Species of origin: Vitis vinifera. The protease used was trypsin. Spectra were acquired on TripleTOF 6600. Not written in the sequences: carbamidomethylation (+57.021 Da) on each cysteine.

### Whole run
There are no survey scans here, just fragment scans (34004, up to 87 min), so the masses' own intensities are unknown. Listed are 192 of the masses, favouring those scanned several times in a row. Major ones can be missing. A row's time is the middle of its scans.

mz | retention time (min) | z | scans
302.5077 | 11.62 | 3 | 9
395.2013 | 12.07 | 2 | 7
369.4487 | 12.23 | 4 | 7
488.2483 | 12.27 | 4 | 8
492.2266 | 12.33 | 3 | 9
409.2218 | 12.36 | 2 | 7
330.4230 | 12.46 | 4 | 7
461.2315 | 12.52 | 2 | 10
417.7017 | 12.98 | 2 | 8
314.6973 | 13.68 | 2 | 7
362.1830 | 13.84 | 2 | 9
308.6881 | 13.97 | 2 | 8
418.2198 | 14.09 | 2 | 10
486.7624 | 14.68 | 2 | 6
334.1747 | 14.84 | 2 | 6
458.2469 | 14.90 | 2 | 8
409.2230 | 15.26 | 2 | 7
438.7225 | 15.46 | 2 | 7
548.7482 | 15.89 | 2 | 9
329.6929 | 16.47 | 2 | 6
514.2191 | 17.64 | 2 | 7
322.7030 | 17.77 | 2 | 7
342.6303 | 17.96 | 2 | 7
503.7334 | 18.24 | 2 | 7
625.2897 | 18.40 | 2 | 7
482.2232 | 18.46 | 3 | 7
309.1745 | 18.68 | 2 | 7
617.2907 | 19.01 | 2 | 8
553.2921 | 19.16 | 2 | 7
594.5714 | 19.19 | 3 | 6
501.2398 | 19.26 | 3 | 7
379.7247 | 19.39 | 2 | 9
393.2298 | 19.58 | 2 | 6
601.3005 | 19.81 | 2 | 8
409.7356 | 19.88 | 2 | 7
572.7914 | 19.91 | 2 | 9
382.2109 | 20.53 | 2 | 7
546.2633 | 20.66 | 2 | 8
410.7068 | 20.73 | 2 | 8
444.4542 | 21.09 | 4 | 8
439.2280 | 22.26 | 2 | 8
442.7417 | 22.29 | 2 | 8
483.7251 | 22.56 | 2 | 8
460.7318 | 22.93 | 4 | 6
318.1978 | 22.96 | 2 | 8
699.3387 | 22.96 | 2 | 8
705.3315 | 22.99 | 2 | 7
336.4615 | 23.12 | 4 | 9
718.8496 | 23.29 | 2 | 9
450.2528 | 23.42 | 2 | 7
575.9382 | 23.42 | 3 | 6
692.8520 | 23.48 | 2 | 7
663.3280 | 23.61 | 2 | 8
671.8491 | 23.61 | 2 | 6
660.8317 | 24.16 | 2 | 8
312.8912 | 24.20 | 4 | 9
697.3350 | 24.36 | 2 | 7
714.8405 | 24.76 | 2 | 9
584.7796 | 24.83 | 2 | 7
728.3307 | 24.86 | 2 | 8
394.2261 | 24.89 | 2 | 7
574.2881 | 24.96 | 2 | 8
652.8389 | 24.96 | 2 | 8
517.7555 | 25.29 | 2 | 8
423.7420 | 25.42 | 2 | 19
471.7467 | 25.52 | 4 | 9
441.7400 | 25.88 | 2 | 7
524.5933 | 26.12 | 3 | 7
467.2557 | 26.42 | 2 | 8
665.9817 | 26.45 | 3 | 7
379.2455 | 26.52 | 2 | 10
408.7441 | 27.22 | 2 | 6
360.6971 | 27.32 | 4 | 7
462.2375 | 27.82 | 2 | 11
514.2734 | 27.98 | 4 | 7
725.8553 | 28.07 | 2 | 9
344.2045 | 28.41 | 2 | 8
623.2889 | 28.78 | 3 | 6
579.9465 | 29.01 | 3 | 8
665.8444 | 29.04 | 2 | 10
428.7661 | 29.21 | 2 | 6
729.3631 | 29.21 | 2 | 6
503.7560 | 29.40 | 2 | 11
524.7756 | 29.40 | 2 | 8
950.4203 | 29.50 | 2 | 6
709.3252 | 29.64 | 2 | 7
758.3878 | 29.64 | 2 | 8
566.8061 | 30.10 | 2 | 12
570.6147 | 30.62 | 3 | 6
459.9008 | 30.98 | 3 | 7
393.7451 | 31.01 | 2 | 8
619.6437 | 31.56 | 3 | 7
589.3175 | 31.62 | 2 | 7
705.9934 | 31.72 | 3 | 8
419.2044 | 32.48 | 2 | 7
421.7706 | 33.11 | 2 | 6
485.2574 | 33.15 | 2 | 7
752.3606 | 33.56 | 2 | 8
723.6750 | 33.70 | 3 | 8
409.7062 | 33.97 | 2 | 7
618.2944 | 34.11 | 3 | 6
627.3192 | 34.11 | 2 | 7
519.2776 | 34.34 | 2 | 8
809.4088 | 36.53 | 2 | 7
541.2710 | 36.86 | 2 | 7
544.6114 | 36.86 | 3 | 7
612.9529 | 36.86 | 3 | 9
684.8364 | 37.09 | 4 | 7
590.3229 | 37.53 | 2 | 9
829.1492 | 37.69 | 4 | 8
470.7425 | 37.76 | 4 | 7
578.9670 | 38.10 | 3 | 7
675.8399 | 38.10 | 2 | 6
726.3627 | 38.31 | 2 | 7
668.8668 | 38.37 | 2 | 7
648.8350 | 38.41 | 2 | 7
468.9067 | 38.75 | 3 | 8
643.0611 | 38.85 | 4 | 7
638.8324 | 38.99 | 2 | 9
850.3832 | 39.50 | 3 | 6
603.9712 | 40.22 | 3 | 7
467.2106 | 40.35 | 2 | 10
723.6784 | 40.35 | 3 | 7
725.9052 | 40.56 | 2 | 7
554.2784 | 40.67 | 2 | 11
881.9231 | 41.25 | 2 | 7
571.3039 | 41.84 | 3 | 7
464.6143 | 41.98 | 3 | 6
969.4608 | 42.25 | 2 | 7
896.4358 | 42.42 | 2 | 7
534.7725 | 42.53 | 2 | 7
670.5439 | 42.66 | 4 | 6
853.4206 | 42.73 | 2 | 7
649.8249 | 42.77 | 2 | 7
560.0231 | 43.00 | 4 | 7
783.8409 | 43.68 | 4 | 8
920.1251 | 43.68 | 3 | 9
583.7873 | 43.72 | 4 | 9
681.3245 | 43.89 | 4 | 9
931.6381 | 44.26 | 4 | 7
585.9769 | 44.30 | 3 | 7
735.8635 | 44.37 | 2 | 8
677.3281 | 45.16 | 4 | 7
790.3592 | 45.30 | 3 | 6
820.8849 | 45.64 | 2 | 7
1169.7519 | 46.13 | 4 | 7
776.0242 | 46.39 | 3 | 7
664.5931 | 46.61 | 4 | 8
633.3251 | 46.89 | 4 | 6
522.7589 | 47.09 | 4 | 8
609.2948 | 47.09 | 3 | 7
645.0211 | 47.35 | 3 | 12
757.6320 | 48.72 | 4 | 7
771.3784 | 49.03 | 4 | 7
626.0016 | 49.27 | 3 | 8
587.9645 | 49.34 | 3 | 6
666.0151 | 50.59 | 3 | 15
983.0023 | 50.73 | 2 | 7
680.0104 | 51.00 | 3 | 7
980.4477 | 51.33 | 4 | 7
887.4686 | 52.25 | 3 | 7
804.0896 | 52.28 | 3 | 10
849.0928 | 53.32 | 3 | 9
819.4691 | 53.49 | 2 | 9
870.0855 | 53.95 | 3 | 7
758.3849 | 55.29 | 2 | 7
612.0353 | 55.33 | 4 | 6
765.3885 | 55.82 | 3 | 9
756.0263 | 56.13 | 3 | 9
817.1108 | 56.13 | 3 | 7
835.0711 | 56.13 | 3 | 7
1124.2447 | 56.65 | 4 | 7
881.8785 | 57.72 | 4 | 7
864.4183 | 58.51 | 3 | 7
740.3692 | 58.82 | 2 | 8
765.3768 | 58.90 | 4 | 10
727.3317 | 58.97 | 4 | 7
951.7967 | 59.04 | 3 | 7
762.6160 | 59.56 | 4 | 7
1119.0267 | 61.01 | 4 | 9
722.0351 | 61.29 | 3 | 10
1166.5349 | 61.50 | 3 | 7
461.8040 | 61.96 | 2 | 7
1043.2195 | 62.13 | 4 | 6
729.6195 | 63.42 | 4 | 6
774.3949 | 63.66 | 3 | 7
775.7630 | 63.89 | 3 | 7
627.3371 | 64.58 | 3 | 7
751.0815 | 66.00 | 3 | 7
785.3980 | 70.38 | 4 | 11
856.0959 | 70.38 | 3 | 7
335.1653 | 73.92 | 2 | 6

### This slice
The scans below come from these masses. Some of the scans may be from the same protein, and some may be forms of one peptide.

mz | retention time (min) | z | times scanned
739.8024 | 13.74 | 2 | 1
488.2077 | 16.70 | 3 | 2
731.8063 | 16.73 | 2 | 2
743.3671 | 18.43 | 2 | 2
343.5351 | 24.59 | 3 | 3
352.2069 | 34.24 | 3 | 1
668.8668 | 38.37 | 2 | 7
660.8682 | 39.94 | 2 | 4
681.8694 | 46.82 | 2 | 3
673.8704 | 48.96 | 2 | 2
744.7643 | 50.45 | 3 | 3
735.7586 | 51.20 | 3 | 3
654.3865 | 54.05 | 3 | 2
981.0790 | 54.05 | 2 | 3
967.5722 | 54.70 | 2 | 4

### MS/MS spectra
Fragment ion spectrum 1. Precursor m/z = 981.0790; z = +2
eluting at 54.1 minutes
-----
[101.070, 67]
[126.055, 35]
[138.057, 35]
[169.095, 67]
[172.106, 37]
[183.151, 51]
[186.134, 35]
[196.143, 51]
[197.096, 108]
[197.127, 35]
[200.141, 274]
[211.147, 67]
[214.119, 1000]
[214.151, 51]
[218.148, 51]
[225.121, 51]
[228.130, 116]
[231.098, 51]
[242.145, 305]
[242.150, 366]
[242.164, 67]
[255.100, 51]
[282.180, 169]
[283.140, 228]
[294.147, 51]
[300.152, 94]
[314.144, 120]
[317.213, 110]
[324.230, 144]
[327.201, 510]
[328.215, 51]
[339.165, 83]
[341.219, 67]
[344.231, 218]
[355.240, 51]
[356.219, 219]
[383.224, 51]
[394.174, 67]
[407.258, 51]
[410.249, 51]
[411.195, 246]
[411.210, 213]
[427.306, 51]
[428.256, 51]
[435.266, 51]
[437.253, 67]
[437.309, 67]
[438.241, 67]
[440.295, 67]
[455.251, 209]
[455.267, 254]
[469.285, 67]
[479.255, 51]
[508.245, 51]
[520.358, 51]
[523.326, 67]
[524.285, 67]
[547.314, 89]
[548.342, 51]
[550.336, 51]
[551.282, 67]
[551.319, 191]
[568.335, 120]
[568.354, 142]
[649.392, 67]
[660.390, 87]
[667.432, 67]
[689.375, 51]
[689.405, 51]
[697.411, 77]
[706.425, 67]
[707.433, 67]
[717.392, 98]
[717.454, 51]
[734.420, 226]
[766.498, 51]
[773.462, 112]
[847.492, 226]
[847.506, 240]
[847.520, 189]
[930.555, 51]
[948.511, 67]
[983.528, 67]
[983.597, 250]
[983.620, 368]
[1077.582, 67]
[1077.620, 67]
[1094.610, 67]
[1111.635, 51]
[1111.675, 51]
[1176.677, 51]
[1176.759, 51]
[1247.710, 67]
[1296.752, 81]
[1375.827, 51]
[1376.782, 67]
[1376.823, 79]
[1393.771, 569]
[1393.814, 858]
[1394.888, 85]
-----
Peptide call: VNIQLPGQQPLLITEVAK (confidence 0.99)
Peak labels: 101.070: Q immonium; 197.096: b2-NH3+; 200.141: y2-H2O+; 214.119: b2+; 218.148: y2+; 283.140: int PGQ; 300.152: int EVA; 314.144: int GQQ; 317.213: y3+; 324.230: int PLL; 327.201: b3+; 355.240: int IQL; 411.195: int PGQQ; 428.256: y4-H2O+; 437.253: b4-H2O+; 437.309: int PLLI; 438.241: b4-NH3+; 455.267: b4+; 469.285: int NIQL; 508.245: int PGQQP; 547.314: y5+; 550.336: b5-H2O+; 551.319: b5-NH3+; 568.354: b5+; 660.390: y6+; 697.411: y13++; 773.462: y7+; 983.620: y9+; 1094.610: y10-NH3+; 1111.675: y10+; 1296.752: y12+; 1375.827: y13-H2O+; 1376.782: y13-NH3+; 1376.823: y13-H2O+ isotope; 1393.814: y13+

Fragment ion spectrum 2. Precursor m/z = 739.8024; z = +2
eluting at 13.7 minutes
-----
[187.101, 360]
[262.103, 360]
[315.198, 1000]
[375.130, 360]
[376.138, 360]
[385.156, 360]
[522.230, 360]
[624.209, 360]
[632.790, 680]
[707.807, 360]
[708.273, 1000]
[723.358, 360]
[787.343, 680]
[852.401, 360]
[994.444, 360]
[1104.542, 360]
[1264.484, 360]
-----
Peptide call: DVCTSEHQEM[+15.9949]AR (confidence 0.90)
Peak labels: 187.101: a2+; 375.130: b3+; 522.230: y4+; 707.807: parent-CH4SO++; 723.358: y6-CH4SO+; 787.343: y6+; 852.401: y7-CH4SO+; 1264.484: y10+

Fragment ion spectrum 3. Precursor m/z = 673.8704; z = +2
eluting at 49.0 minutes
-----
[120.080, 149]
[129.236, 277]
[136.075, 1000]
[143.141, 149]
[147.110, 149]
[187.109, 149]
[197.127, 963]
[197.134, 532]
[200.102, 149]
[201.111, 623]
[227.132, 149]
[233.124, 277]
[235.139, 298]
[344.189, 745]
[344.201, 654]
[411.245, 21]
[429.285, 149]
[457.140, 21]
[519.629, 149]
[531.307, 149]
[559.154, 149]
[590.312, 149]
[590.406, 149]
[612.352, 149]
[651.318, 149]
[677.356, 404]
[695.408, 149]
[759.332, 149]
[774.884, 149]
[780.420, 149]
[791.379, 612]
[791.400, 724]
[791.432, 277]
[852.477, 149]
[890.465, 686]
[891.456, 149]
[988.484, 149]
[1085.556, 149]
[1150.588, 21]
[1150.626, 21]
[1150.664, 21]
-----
Peptide call: [+26.0157]-IGFLVNSAASVSR (confidence 0.80); or none of these (confidence 0.20)
Peak labels: 120.080: F immonium; 187.109: int SV; 197.127: b2+; 344.189: y3-NH3+; 344.201: b3+; 590.312: y6+; 677.356: y7+; 791.400: y8+; 890.465: y9+; 891.456: y9+ isotope; 1085.556: b11+; 1150.626: y11+

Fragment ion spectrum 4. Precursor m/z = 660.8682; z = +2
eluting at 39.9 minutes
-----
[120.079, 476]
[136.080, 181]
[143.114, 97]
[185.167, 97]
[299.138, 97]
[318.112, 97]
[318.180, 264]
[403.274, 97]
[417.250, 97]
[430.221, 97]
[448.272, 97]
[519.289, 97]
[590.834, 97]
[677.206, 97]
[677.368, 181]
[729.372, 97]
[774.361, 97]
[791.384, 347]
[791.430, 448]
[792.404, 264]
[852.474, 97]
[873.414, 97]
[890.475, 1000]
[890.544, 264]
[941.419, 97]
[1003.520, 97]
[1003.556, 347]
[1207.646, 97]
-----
Peptide call: IGFLVNSAASVSR (confidence 0.99)
Peak labels: 120.079: F immonium; 143.114: a2+; 318.180: b3+; 417.250: int GFLV; 519.289: y5+; 677.368: y7+; 774.361: y8-NH3+; 791.384: y8+; 890.475: y9+; 1003.556: y10+; 1207.646: y12+

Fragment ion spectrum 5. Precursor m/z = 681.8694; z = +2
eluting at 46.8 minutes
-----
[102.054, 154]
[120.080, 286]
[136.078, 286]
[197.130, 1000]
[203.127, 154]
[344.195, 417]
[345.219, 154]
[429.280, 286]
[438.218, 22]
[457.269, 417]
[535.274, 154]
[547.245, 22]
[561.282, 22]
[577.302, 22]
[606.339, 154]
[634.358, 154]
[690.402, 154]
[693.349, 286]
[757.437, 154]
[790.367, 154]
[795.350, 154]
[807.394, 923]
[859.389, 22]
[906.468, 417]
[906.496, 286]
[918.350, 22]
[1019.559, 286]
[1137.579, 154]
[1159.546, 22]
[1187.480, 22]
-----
Peptide call: [+26.0157]-IGFLVNSASSVSR (confidence 0.90)
Peak labels: 120.080: F immonium; 197.130: b2+; 344.195: b3+; 429.280: a4+; 457.269: b4+; 535.274: y5+; 606.339: y6+; 693.349: y7+; 757.437: b7+; 790.367: y8-NH3+; 807.394: y8+; 906.468: y9+; 1019.559: y10+

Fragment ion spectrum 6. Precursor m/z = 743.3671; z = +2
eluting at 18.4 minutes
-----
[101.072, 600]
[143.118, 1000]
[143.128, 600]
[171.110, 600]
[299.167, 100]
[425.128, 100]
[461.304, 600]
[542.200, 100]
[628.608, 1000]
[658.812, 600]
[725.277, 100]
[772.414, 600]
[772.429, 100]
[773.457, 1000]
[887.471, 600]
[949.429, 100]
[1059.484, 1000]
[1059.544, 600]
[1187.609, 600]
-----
Peptide call: GLQQGDDGSPDRLK (confidence 0.90)
Peak labels: 101.072: Q immonium; 143.118: a2+; 171.110: b2+; 299.167: b3+; 772.429: y7+; 887.471: y8+; 1059.484: y10+; 1187.609: y11+

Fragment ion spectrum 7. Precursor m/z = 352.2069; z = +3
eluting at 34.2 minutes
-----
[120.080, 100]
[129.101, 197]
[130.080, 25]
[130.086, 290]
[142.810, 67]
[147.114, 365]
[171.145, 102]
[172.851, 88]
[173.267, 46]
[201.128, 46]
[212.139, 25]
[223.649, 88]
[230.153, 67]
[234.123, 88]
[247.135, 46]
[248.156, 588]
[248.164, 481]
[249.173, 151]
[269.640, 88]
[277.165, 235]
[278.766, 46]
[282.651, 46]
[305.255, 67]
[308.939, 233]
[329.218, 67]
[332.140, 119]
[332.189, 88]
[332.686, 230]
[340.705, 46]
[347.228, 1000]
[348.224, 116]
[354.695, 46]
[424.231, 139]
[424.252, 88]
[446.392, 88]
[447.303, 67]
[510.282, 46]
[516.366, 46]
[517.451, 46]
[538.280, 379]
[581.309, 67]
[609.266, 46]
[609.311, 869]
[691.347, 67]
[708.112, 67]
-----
Peptide call: [+26.0157]-LHFNAVVTK (confidence 0.90)
Peak labels: 120.080: F immonium; 129.101: y1-H2O+; 130.080: b2-H2O++; 130.086: y1-NH3+; 147.114: y1+; 223.649: y4++; 230.153: y2-H2O+; 248.164: y2+; 249.173: a2+; 269.640: b4++; 277.165: b2+; 329.218: y3-H2O+; 347.228: y3+; 354.695: b6++; 424.231: b3+; 510.282: a4+; 538.280: b4+; 581.309: a5+; 609.311: b5+; 691.347: b6-NH3+

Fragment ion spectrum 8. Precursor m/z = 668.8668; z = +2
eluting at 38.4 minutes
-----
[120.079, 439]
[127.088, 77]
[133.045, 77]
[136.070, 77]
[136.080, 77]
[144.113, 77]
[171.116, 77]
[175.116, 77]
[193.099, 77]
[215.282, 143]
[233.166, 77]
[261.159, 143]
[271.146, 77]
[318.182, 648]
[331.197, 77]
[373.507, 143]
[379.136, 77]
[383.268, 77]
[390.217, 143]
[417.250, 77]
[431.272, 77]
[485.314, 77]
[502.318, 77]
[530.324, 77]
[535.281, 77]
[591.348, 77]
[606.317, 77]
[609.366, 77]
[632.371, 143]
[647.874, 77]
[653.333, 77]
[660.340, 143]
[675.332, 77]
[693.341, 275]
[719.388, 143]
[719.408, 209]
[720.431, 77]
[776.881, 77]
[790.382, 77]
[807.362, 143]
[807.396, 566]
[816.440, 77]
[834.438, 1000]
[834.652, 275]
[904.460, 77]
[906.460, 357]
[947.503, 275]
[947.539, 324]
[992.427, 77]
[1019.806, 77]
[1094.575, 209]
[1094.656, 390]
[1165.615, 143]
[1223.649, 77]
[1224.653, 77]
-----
Against scan 5, the neutral mass is about 26.01 Da lighter. Recurring here: scan 5's y5+, y7+, y8+ and y9+. Shifted by that mass: scan 5's b3+ to 318.182, b4+ to 431.272.
Peptide call: IGFLVNSASSVSR (confidence 0.99)
Peak labels: 120.079: F immonium; 171.116: b2+; 175.116: y1+; 318.182: b3+; 417.250: int GFLV; 431.272: b4+; 530.324: b5+; 535.281: y5+; 606.317: y6+; 660.340: parent-NH3++; 675.332: y7-H2O+; 693.341: y7+; 790.382: y8-NH3+; 807.396: y8+; 906.460: y9+; 1223.649: y12+; 1224.653: y12+ isotope

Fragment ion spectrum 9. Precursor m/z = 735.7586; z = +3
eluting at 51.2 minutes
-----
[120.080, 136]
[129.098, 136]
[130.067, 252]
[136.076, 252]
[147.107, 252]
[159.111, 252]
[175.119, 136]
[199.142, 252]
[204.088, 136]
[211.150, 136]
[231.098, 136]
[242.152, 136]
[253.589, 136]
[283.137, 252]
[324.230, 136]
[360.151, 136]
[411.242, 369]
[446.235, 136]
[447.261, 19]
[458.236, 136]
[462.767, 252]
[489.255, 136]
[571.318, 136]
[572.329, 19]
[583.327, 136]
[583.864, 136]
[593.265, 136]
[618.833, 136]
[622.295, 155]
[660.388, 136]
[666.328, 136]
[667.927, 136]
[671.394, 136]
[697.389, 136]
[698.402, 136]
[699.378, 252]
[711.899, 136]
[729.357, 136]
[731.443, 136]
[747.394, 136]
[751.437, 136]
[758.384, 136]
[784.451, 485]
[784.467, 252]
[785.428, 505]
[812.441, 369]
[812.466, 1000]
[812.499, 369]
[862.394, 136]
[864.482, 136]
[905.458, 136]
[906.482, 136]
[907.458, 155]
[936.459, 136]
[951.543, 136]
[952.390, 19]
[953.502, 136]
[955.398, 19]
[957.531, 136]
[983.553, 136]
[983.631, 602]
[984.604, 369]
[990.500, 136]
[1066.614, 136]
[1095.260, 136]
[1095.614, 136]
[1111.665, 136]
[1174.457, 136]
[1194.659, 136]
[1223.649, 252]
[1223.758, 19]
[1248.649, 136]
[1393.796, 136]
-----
Peptide call: DRVSIQLPGQQPLLITEVAK (confidence 0.90)
Peak labels: 129.098: y1-H2O+; 147.107: y1+; 159.111: y3++; 283.137: int PGQ; 324.230: int PLL; 458.236: b4+; 571.318: b5+; 572.329: b5+ isotope; 660.388: y6+; 697.389: y13++; 699.378: b6+; 784.467: a7+; 812.466: b7+; 983.631: y9+; 1111.665: y10+; 1393.796: y13+

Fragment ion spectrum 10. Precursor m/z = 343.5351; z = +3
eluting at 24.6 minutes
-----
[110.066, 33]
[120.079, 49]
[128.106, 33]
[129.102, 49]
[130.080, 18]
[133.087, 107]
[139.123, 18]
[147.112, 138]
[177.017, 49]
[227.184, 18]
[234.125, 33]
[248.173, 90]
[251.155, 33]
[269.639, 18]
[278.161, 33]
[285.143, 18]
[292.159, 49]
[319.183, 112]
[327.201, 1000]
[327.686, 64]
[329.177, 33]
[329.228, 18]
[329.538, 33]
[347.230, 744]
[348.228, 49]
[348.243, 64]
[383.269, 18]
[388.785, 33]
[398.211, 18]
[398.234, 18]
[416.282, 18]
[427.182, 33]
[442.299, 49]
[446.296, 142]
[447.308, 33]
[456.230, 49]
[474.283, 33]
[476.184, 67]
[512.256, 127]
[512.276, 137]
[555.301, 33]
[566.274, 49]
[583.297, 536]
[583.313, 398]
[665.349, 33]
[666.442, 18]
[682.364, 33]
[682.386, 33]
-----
Against scan 7, the neutral mass is about 26.02 Da lighter. Shared peaks include that scan's y1+ and y3+. Moved by the same mass: scan 7's b2+ to 251.155, b3+ to 398.211, b4+ to 512.256, b5+ to 583.297.
Peptide call: LHFNAVVTK (confidence 0.99)
Peak labels: 120.079: F immonium; 129.102: y1-H2O+; 147.112: y1+; 251.155: b2+; 292.159: b5++; 329.228: y3-H2O+; 347.230: y3+; 348.228: y3+ isotope; 398.211: b3+; 446.296: y4+; 512.256: b4+; 555.301: a5+; 566.274: b5-NH3+; 583.297: b5+; 665.349: b6-NH3+; 682.364: b6+

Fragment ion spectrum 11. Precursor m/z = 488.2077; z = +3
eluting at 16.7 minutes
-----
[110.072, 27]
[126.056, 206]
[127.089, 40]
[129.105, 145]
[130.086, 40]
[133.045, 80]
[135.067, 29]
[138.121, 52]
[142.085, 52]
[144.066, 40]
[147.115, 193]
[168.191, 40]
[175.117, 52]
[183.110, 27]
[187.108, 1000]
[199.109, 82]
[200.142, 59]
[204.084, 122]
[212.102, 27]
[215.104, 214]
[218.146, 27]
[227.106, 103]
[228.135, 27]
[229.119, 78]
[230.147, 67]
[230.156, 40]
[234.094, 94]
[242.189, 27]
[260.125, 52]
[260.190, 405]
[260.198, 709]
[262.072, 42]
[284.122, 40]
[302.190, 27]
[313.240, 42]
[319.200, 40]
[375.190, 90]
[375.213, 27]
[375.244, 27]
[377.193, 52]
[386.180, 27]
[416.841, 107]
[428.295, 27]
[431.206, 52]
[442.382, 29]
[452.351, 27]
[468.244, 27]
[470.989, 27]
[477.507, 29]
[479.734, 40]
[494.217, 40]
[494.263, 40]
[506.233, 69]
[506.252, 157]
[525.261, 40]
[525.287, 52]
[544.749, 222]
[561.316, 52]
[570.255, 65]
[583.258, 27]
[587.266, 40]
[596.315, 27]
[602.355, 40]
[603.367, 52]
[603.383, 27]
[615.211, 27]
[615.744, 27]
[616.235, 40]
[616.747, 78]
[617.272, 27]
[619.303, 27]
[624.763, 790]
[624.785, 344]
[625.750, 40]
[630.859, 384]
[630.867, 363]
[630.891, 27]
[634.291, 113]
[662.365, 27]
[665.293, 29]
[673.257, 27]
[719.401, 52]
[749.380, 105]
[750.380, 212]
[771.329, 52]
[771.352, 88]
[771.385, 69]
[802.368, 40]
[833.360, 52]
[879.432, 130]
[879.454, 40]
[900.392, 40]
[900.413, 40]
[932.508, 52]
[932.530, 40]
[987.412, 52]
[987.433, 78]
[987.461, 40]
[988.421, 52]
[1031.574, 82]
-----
Peptide call: DVCTSEHQEMAR (confidence 0.99)
Peak labels: 110.072: H immonium; 133.045: C(cam) immonium; 175.117: y1+; 187.108: a2+; 215.104: b2+; 377.193: y3+; 386.180: y6++; 416.841: y10+++; 494.217: y8++; 506.233: y4+; 544.749: y9++; 615.744: y10-H2O++; 616.235: y10-NH3++; 617.272: y5-NH3+; 624.763: y10++; 634.291: y5+; 665.293: y11-H2O++; 771.352: y6+; 900.392: y7+; 987.433: y8+; 988.421: y8+ isotope

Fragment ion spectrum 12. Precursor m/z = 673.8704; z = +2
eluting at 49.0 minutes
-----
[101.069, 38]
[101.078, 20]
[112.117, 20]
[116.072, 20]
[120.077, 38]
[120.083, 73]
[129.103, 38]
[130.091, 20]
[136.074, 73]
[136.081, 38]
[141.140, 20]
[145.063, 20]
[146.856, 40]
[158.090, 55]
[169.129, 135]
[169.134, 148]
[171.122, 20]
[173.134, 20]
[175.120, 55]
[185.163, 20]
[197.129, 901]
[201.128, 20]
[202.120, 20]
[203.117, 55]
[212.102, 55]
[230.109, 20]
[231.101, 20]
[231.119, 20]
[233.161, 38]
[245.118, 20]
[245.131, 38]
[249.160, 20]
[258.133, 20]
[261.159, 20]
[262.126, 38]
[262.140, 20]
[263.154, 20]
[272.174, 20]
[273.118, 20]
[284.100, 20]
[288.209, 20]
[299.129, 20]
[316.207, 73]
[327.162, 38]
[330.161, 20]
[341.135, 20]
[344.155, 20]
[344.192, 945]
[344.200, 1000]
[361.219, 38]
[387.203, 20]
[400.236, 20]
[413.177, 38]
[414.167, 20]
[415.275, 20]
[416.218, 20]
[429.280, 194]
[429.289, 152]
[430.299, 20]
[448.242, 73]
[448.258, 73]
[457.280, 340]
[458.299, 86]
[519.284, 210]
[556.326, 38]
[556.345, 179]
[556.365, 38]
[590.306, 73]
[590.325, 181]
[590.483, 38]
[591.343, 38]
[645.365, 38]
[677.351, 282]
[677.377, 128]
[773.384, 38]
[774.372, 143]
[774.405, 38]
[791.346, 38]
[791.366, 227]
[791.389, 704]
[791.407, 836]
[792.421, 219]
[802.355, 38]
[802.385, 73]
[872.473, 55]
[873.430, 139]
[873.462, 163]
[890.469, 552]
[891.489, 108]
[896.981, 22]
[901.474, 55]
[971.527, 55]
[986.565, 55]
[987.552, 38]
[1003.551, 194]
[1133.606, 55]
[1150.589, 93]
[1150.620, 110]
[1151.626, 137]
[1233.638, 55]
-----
Against scan 4, this peptide measures about 26.00 Da heavier. Shared peaks include scan 4's y5+, y7+, y9+ and y10+.
Peptide call: [+26.0157]-IGFLVNSAASVSR (confidence 0.85); or none of these (confidence 0.15)
Peak labels: 120.083: F immonium; 158.090: y1-NH3+; 169.134: a2+; 175.120: y1+; 197.129: b2+; 212.102: int SAA-H2O; 230.109: int SAA; 233.161: int FL-CO; 245.118: y2-NH3+; 261.159: int FL; 273.118: int NSA; 316.207: a3+; 344.155: int NSAA; 344.192: y3-NH3+; 344.200: b3+; 361.219: y3+; 387.203: y8-H2O++; 429.289: a4+; 430.299: a4+ isotope; 448.258: y4+; 457.280: b4+; 519.284: y5+; 556.345: b5+; 590.325: y6+; 677.351: y7+; 773.384: y8-H2O+; 774.372: y8-NH3+; 791.407: y8+; 792.421: y8+ isotope; 872.473: y9-H2O+; 873.430: y9-NH3+; 890.469: y9+; 986.565: b10+; 987.552: b10+ isotope; 1003.551: y10+; 1133.606: y11-NH3+; 1150.620: y11+; 1151.626: y11+ isotope

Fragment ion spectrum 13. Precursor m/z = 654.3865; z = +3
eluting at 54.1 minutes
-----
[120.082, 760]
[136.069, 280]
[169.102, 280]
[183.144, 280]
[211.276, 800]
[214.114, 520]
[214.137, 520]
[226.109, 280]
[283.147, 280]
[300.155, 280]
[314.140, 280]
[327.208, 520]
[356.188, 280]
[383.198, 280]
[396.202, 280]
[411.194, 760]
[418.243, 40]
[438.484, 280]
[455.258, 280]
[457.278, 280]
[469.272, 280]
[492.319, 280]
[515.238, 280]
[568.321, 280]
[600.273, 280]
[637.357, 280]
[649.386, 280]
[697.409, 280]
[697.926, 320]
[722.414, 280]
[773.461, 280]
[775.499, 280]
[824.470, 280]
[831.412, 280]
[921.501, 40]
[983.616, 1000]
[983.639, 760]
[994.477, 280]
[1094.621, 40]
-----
Same neutral mass as scan 1, in a different charge state and at about the same time. Shared peaks include scan 1's b2+, b3+, b4+, y7+, y9+ and y13++.
Peptide call: VNIQLPGQQPLLITEVAK (confidence 0.90)
Peak labels: 214.114: b2+; 300.155: int EVA; 314.140: int GQQ; 327.208: b3+; 356.188: int NIQ; 411.194: int PGQQ; 455.258: b4+; 469.272: int NIQL; 492.319: y9++; 697.409: y13++; 722.414: b7+; 773.461: y7+; 983.616: y9+; 1094.621: y10-NH3+

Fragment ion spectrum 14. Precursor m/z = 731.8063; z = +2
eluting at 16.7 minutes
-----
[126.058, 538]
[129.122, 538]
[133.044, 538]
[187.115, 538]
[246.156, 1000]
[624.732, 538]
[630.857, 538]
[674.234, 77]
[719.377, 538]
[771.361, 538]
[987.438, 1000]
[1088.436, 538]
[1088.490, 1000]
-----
Peptide call: DVCTSEHQEMAR (confidence 0.90)
Peak labels: 133.044: C(cam) immonium; 246.156: y2+; 674.234: b6-H2O+; 771.361: y6+; 987.438: y8+; 1088.490: y9+

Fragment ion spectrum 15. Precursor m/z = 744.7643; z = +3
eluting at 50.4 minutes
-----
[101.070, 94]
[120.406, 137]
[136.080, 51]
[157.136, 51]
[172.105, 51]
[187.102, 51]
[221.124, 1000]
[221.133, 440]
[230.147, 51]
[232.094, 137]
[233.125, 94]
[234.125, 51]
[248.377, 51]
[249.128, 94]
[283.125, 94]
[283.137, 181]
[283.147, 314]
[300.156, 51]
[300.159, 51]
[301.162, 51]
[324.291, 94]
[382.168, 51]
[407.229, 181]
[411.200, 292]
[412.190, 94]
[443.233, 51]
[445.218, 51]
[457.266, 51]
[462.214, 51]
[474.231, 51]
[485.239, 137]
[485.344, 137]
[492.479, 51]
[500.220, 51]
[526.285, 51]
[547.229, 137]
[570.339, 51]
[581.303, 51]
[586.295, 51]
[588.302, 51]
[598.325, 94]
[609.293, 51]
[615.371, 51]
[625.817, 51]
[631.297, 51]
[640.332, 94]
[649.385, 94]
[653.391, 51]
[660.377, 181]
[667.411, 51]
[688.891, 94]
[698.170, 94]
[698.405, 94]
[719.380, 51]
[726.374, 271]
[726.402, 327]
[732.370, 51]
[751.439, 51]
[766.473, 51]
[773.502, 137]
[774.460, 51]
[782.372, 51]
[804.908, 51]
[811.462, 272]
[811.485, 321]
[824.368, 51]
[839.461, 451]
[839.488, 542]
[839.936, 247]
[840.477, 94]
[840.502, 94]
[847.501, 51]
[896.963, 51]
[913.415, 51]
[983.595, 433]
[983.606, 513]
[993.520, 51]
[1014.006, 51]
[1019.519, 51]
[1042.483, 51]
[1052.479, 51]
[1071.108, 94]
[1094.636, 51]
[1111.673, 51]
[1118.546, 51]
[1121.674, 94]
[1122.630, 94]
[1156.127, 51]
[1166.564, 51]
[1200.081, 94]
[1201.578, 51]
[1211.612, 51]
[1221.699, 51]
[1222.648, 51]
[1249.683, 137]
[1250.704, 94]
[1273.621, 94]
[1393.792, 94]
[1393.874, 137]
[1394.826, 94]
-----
Relative to scan 1, this peptide measures about 271.13 Da heavier. Shared peaks include scan 1's y6+, y9+, y10+ and y13+. Shifted by that mass: scan 1's b2+ to 485.239 (b4+ here), b3+ to 598.325 (b5+ here), b4+ to 726.402 (b6+ here).
Peptide call: DRVNIQLPGQQPLLITEVAK (confidence 0.90)
Peak labels: 101.070: Q immonium; 234.125: b4-H2O++; 283.137: int PGQ; 300.156: int EVA; 411.200: int PGQQ; 457.266: int LITE; 485.239: b4+; 570.339: a5+; 581.303: b5-NH3+; 598.325: b5+; 660.377: y6+; 688.891: y13-NH3++; 726.402: b6+; 773.502: y7+; 811.462: a7+; 839.461: b7+; 840.477: b7+ isotope; 983.606: y9+; 993.520: b9+; 1094.636: y10-NH3+; 1111.673: y10+; 1221.699: y11-H2O+; 1222.648: y11-NH3+; 1249.683: b11+; 1250.704: b11+ isotope; 1393.792: y13+

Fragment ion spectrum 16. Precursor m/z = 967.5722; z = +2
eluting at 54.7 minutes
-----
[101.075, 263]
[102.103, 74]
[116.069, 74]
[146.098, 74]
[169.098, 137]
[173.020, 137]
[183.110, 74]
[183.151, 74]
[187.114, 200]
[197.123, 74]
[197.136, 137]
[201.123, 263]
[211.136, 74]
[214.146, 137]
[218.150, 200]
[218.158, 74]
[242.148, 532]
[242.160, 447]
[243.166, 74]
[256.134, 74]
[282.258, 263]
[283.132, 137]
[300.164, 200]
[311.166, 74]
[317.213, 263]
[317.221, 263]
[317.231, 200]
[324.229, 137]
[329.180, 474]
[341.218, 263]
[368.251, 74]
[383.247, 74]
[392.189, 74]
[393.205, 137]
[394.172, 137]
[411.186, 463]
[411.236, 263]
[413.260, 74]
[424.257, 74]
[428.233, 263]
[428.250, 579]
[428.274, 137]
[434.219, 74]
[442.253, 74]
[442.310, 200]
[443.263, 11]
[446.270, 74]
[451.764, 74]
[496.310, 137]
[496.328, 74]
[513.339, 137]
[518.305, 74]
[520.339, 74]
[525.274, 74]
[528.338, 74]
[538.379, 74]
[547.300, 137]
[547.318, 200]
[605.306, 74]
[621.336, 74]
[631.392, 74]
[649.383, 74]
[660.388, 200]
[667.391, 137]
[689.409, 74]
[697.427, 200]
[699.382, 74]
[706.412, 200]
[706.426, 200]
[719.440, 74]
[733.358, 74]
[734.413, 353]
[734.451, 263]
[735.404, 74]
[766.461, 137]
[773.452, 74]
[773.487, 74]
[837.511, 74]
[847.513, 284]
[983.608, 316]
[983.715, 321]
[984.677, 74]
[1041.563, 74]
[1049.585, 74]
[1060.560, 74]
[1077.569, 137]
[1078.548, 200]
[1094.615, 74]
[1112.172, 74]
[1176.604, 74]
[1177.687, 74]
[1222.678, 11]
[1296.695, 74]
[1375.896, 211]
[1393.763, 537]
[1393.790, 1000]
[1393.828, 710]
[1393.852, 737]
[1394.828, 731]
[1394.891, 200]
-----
Compared with scan 9, this peptide measures about 271.12 Da lighter. Recurring here: that scan's y6+ and y13+. Shifted by that mass: scan 9's b4+ to 187.114 (b2+ here), b6+ to 428.250 (b4+ here).
Peptide call: VSIQLPGQQPLLITEVAK (confidence 0.99)
Peak labels: 169.098: b2-H2O+; 187.114: b2+; 201.123: y2-NH3+; 218.150: y2+; 311.166: int SIQ-H2O; 317.221: y3+; 324.229: int PLL; 329.180: int SIQ; 411.236: b4-NH3+; 428.250: b4+; 446.270: y4+; 547.300: y5+; 547.318: y10-H2O++; 621.336: b6-NH3+; 660.388: y6+; 697.427: y13++; 773.487: y7+; 983.608: y9+; 1094.615: y10-NH3+; 1222.678: y11-NH3+; 1393.790: y13+

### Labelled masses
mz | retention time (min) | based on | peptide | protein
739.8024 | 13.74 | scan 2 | DVCTSEHQEM[+15.9949]AR | a variant or close relative of Beta-xylosidase/alpha-L-arabinofuranosidase 2 (A0A438HJJ1)
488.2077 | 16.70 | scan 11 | DVCTSEHQEMAR | a variant or close relative of Beta-xylosidase/alpha-L-arabinofuranosidase 2 (A0A438HJJ1)
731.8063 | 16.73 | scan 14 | DVCTSEHQEMAR | a variant or close relative of Beta-xylosidase/alpha-L-arabinofuranosidase 2 (A0A438HJJ1)
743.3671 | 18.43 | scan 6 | GLQQGDDGSPDRLK | a variant or close relative of Beta-xylosidase/alpha-L-arabinofuranosidase 2 (A0A438HJJ1)
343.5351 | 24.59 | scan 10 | LHFNAVVTK | a variant or close relative of Beta-xylosidase/alpha-L-arabinofuranosidase 2 (A0A438HJJ1)
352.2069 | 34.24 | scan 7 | [+26.0157]-LHFNAVVTK | a variant or close relative of Beta-xylosidase/alpha-L-arabinofuranosidase 2 (A0A438HJJ1)
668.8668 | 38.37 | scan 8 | IGFLVNSASSVSR | a variant or close relative of Beta-xylosidase/alpha-L-arabinofuranosidase 2 (A0A438HJJ1)
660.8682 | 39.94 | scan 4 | IGFLVNSAASVSR | a variant or close relative of Beta-xylosidase/alpha-L-arabinofuranosidase 2 (A0A438HJJ1)
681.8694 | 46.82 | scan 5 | [+26.0157]-IGFLVNSASSVSR | a variant or close relative of Beta-xylosidase/alpha-L-arabinofuranosidase 2 (A0A438HJJ1)
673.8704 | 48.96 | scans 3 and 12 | [+26.0157]-IGFLVNSAASVSR | a variant or close relative of Beta-xylosidase/alpha-L-arabinofuranosidase 2 (A0A438HJJ1)
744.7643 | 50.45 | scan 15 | DRVNIQLPGQQPLLITEVAK | a variant or close relative of Beta-xylosidase/alpha-L-arabinofuranosidase 2 (A0A438HJJ1)
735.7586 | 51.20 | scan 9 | DRVSIQLPGQQPLLITEVAK | a variant or close relative of Beta-xylosidase/alpha-L-arabinofuranosidase 2 (A0A438HJJ1)
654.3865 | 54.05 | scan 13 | VNIQLPGQQPLLITEVAK | a variant or close relative of Beta-xylosidase/alpha-L-arabinofuranosidase 2 (A0A438HJJ1)
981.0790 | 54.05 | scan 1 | VNIQLPGQQPLLITEVAK | a variant or close relative of Beta-xylosidase/alpha-L-arabinofuranosidase 2 (A0A438HJJ1)
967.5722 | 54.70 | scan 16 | VSIQLPGQQPLLITEVAK | a variant or close relative of Beta-xylosidase/alpha-L-arabinofuranosidase 2 (A0A438HJJ1)

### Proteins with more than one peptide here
- Scans 1, 2, 4, 5, 6, 7, 8, 9, 10, 11, 12, 13, 14, 15 and 16: 9 peptides of Beta-xylosidase/alpha-L-arabinofuranosidase 2 (Xyl2_1, A0A438HJJ1) or of its close relatives. Scan 3 may belong here too.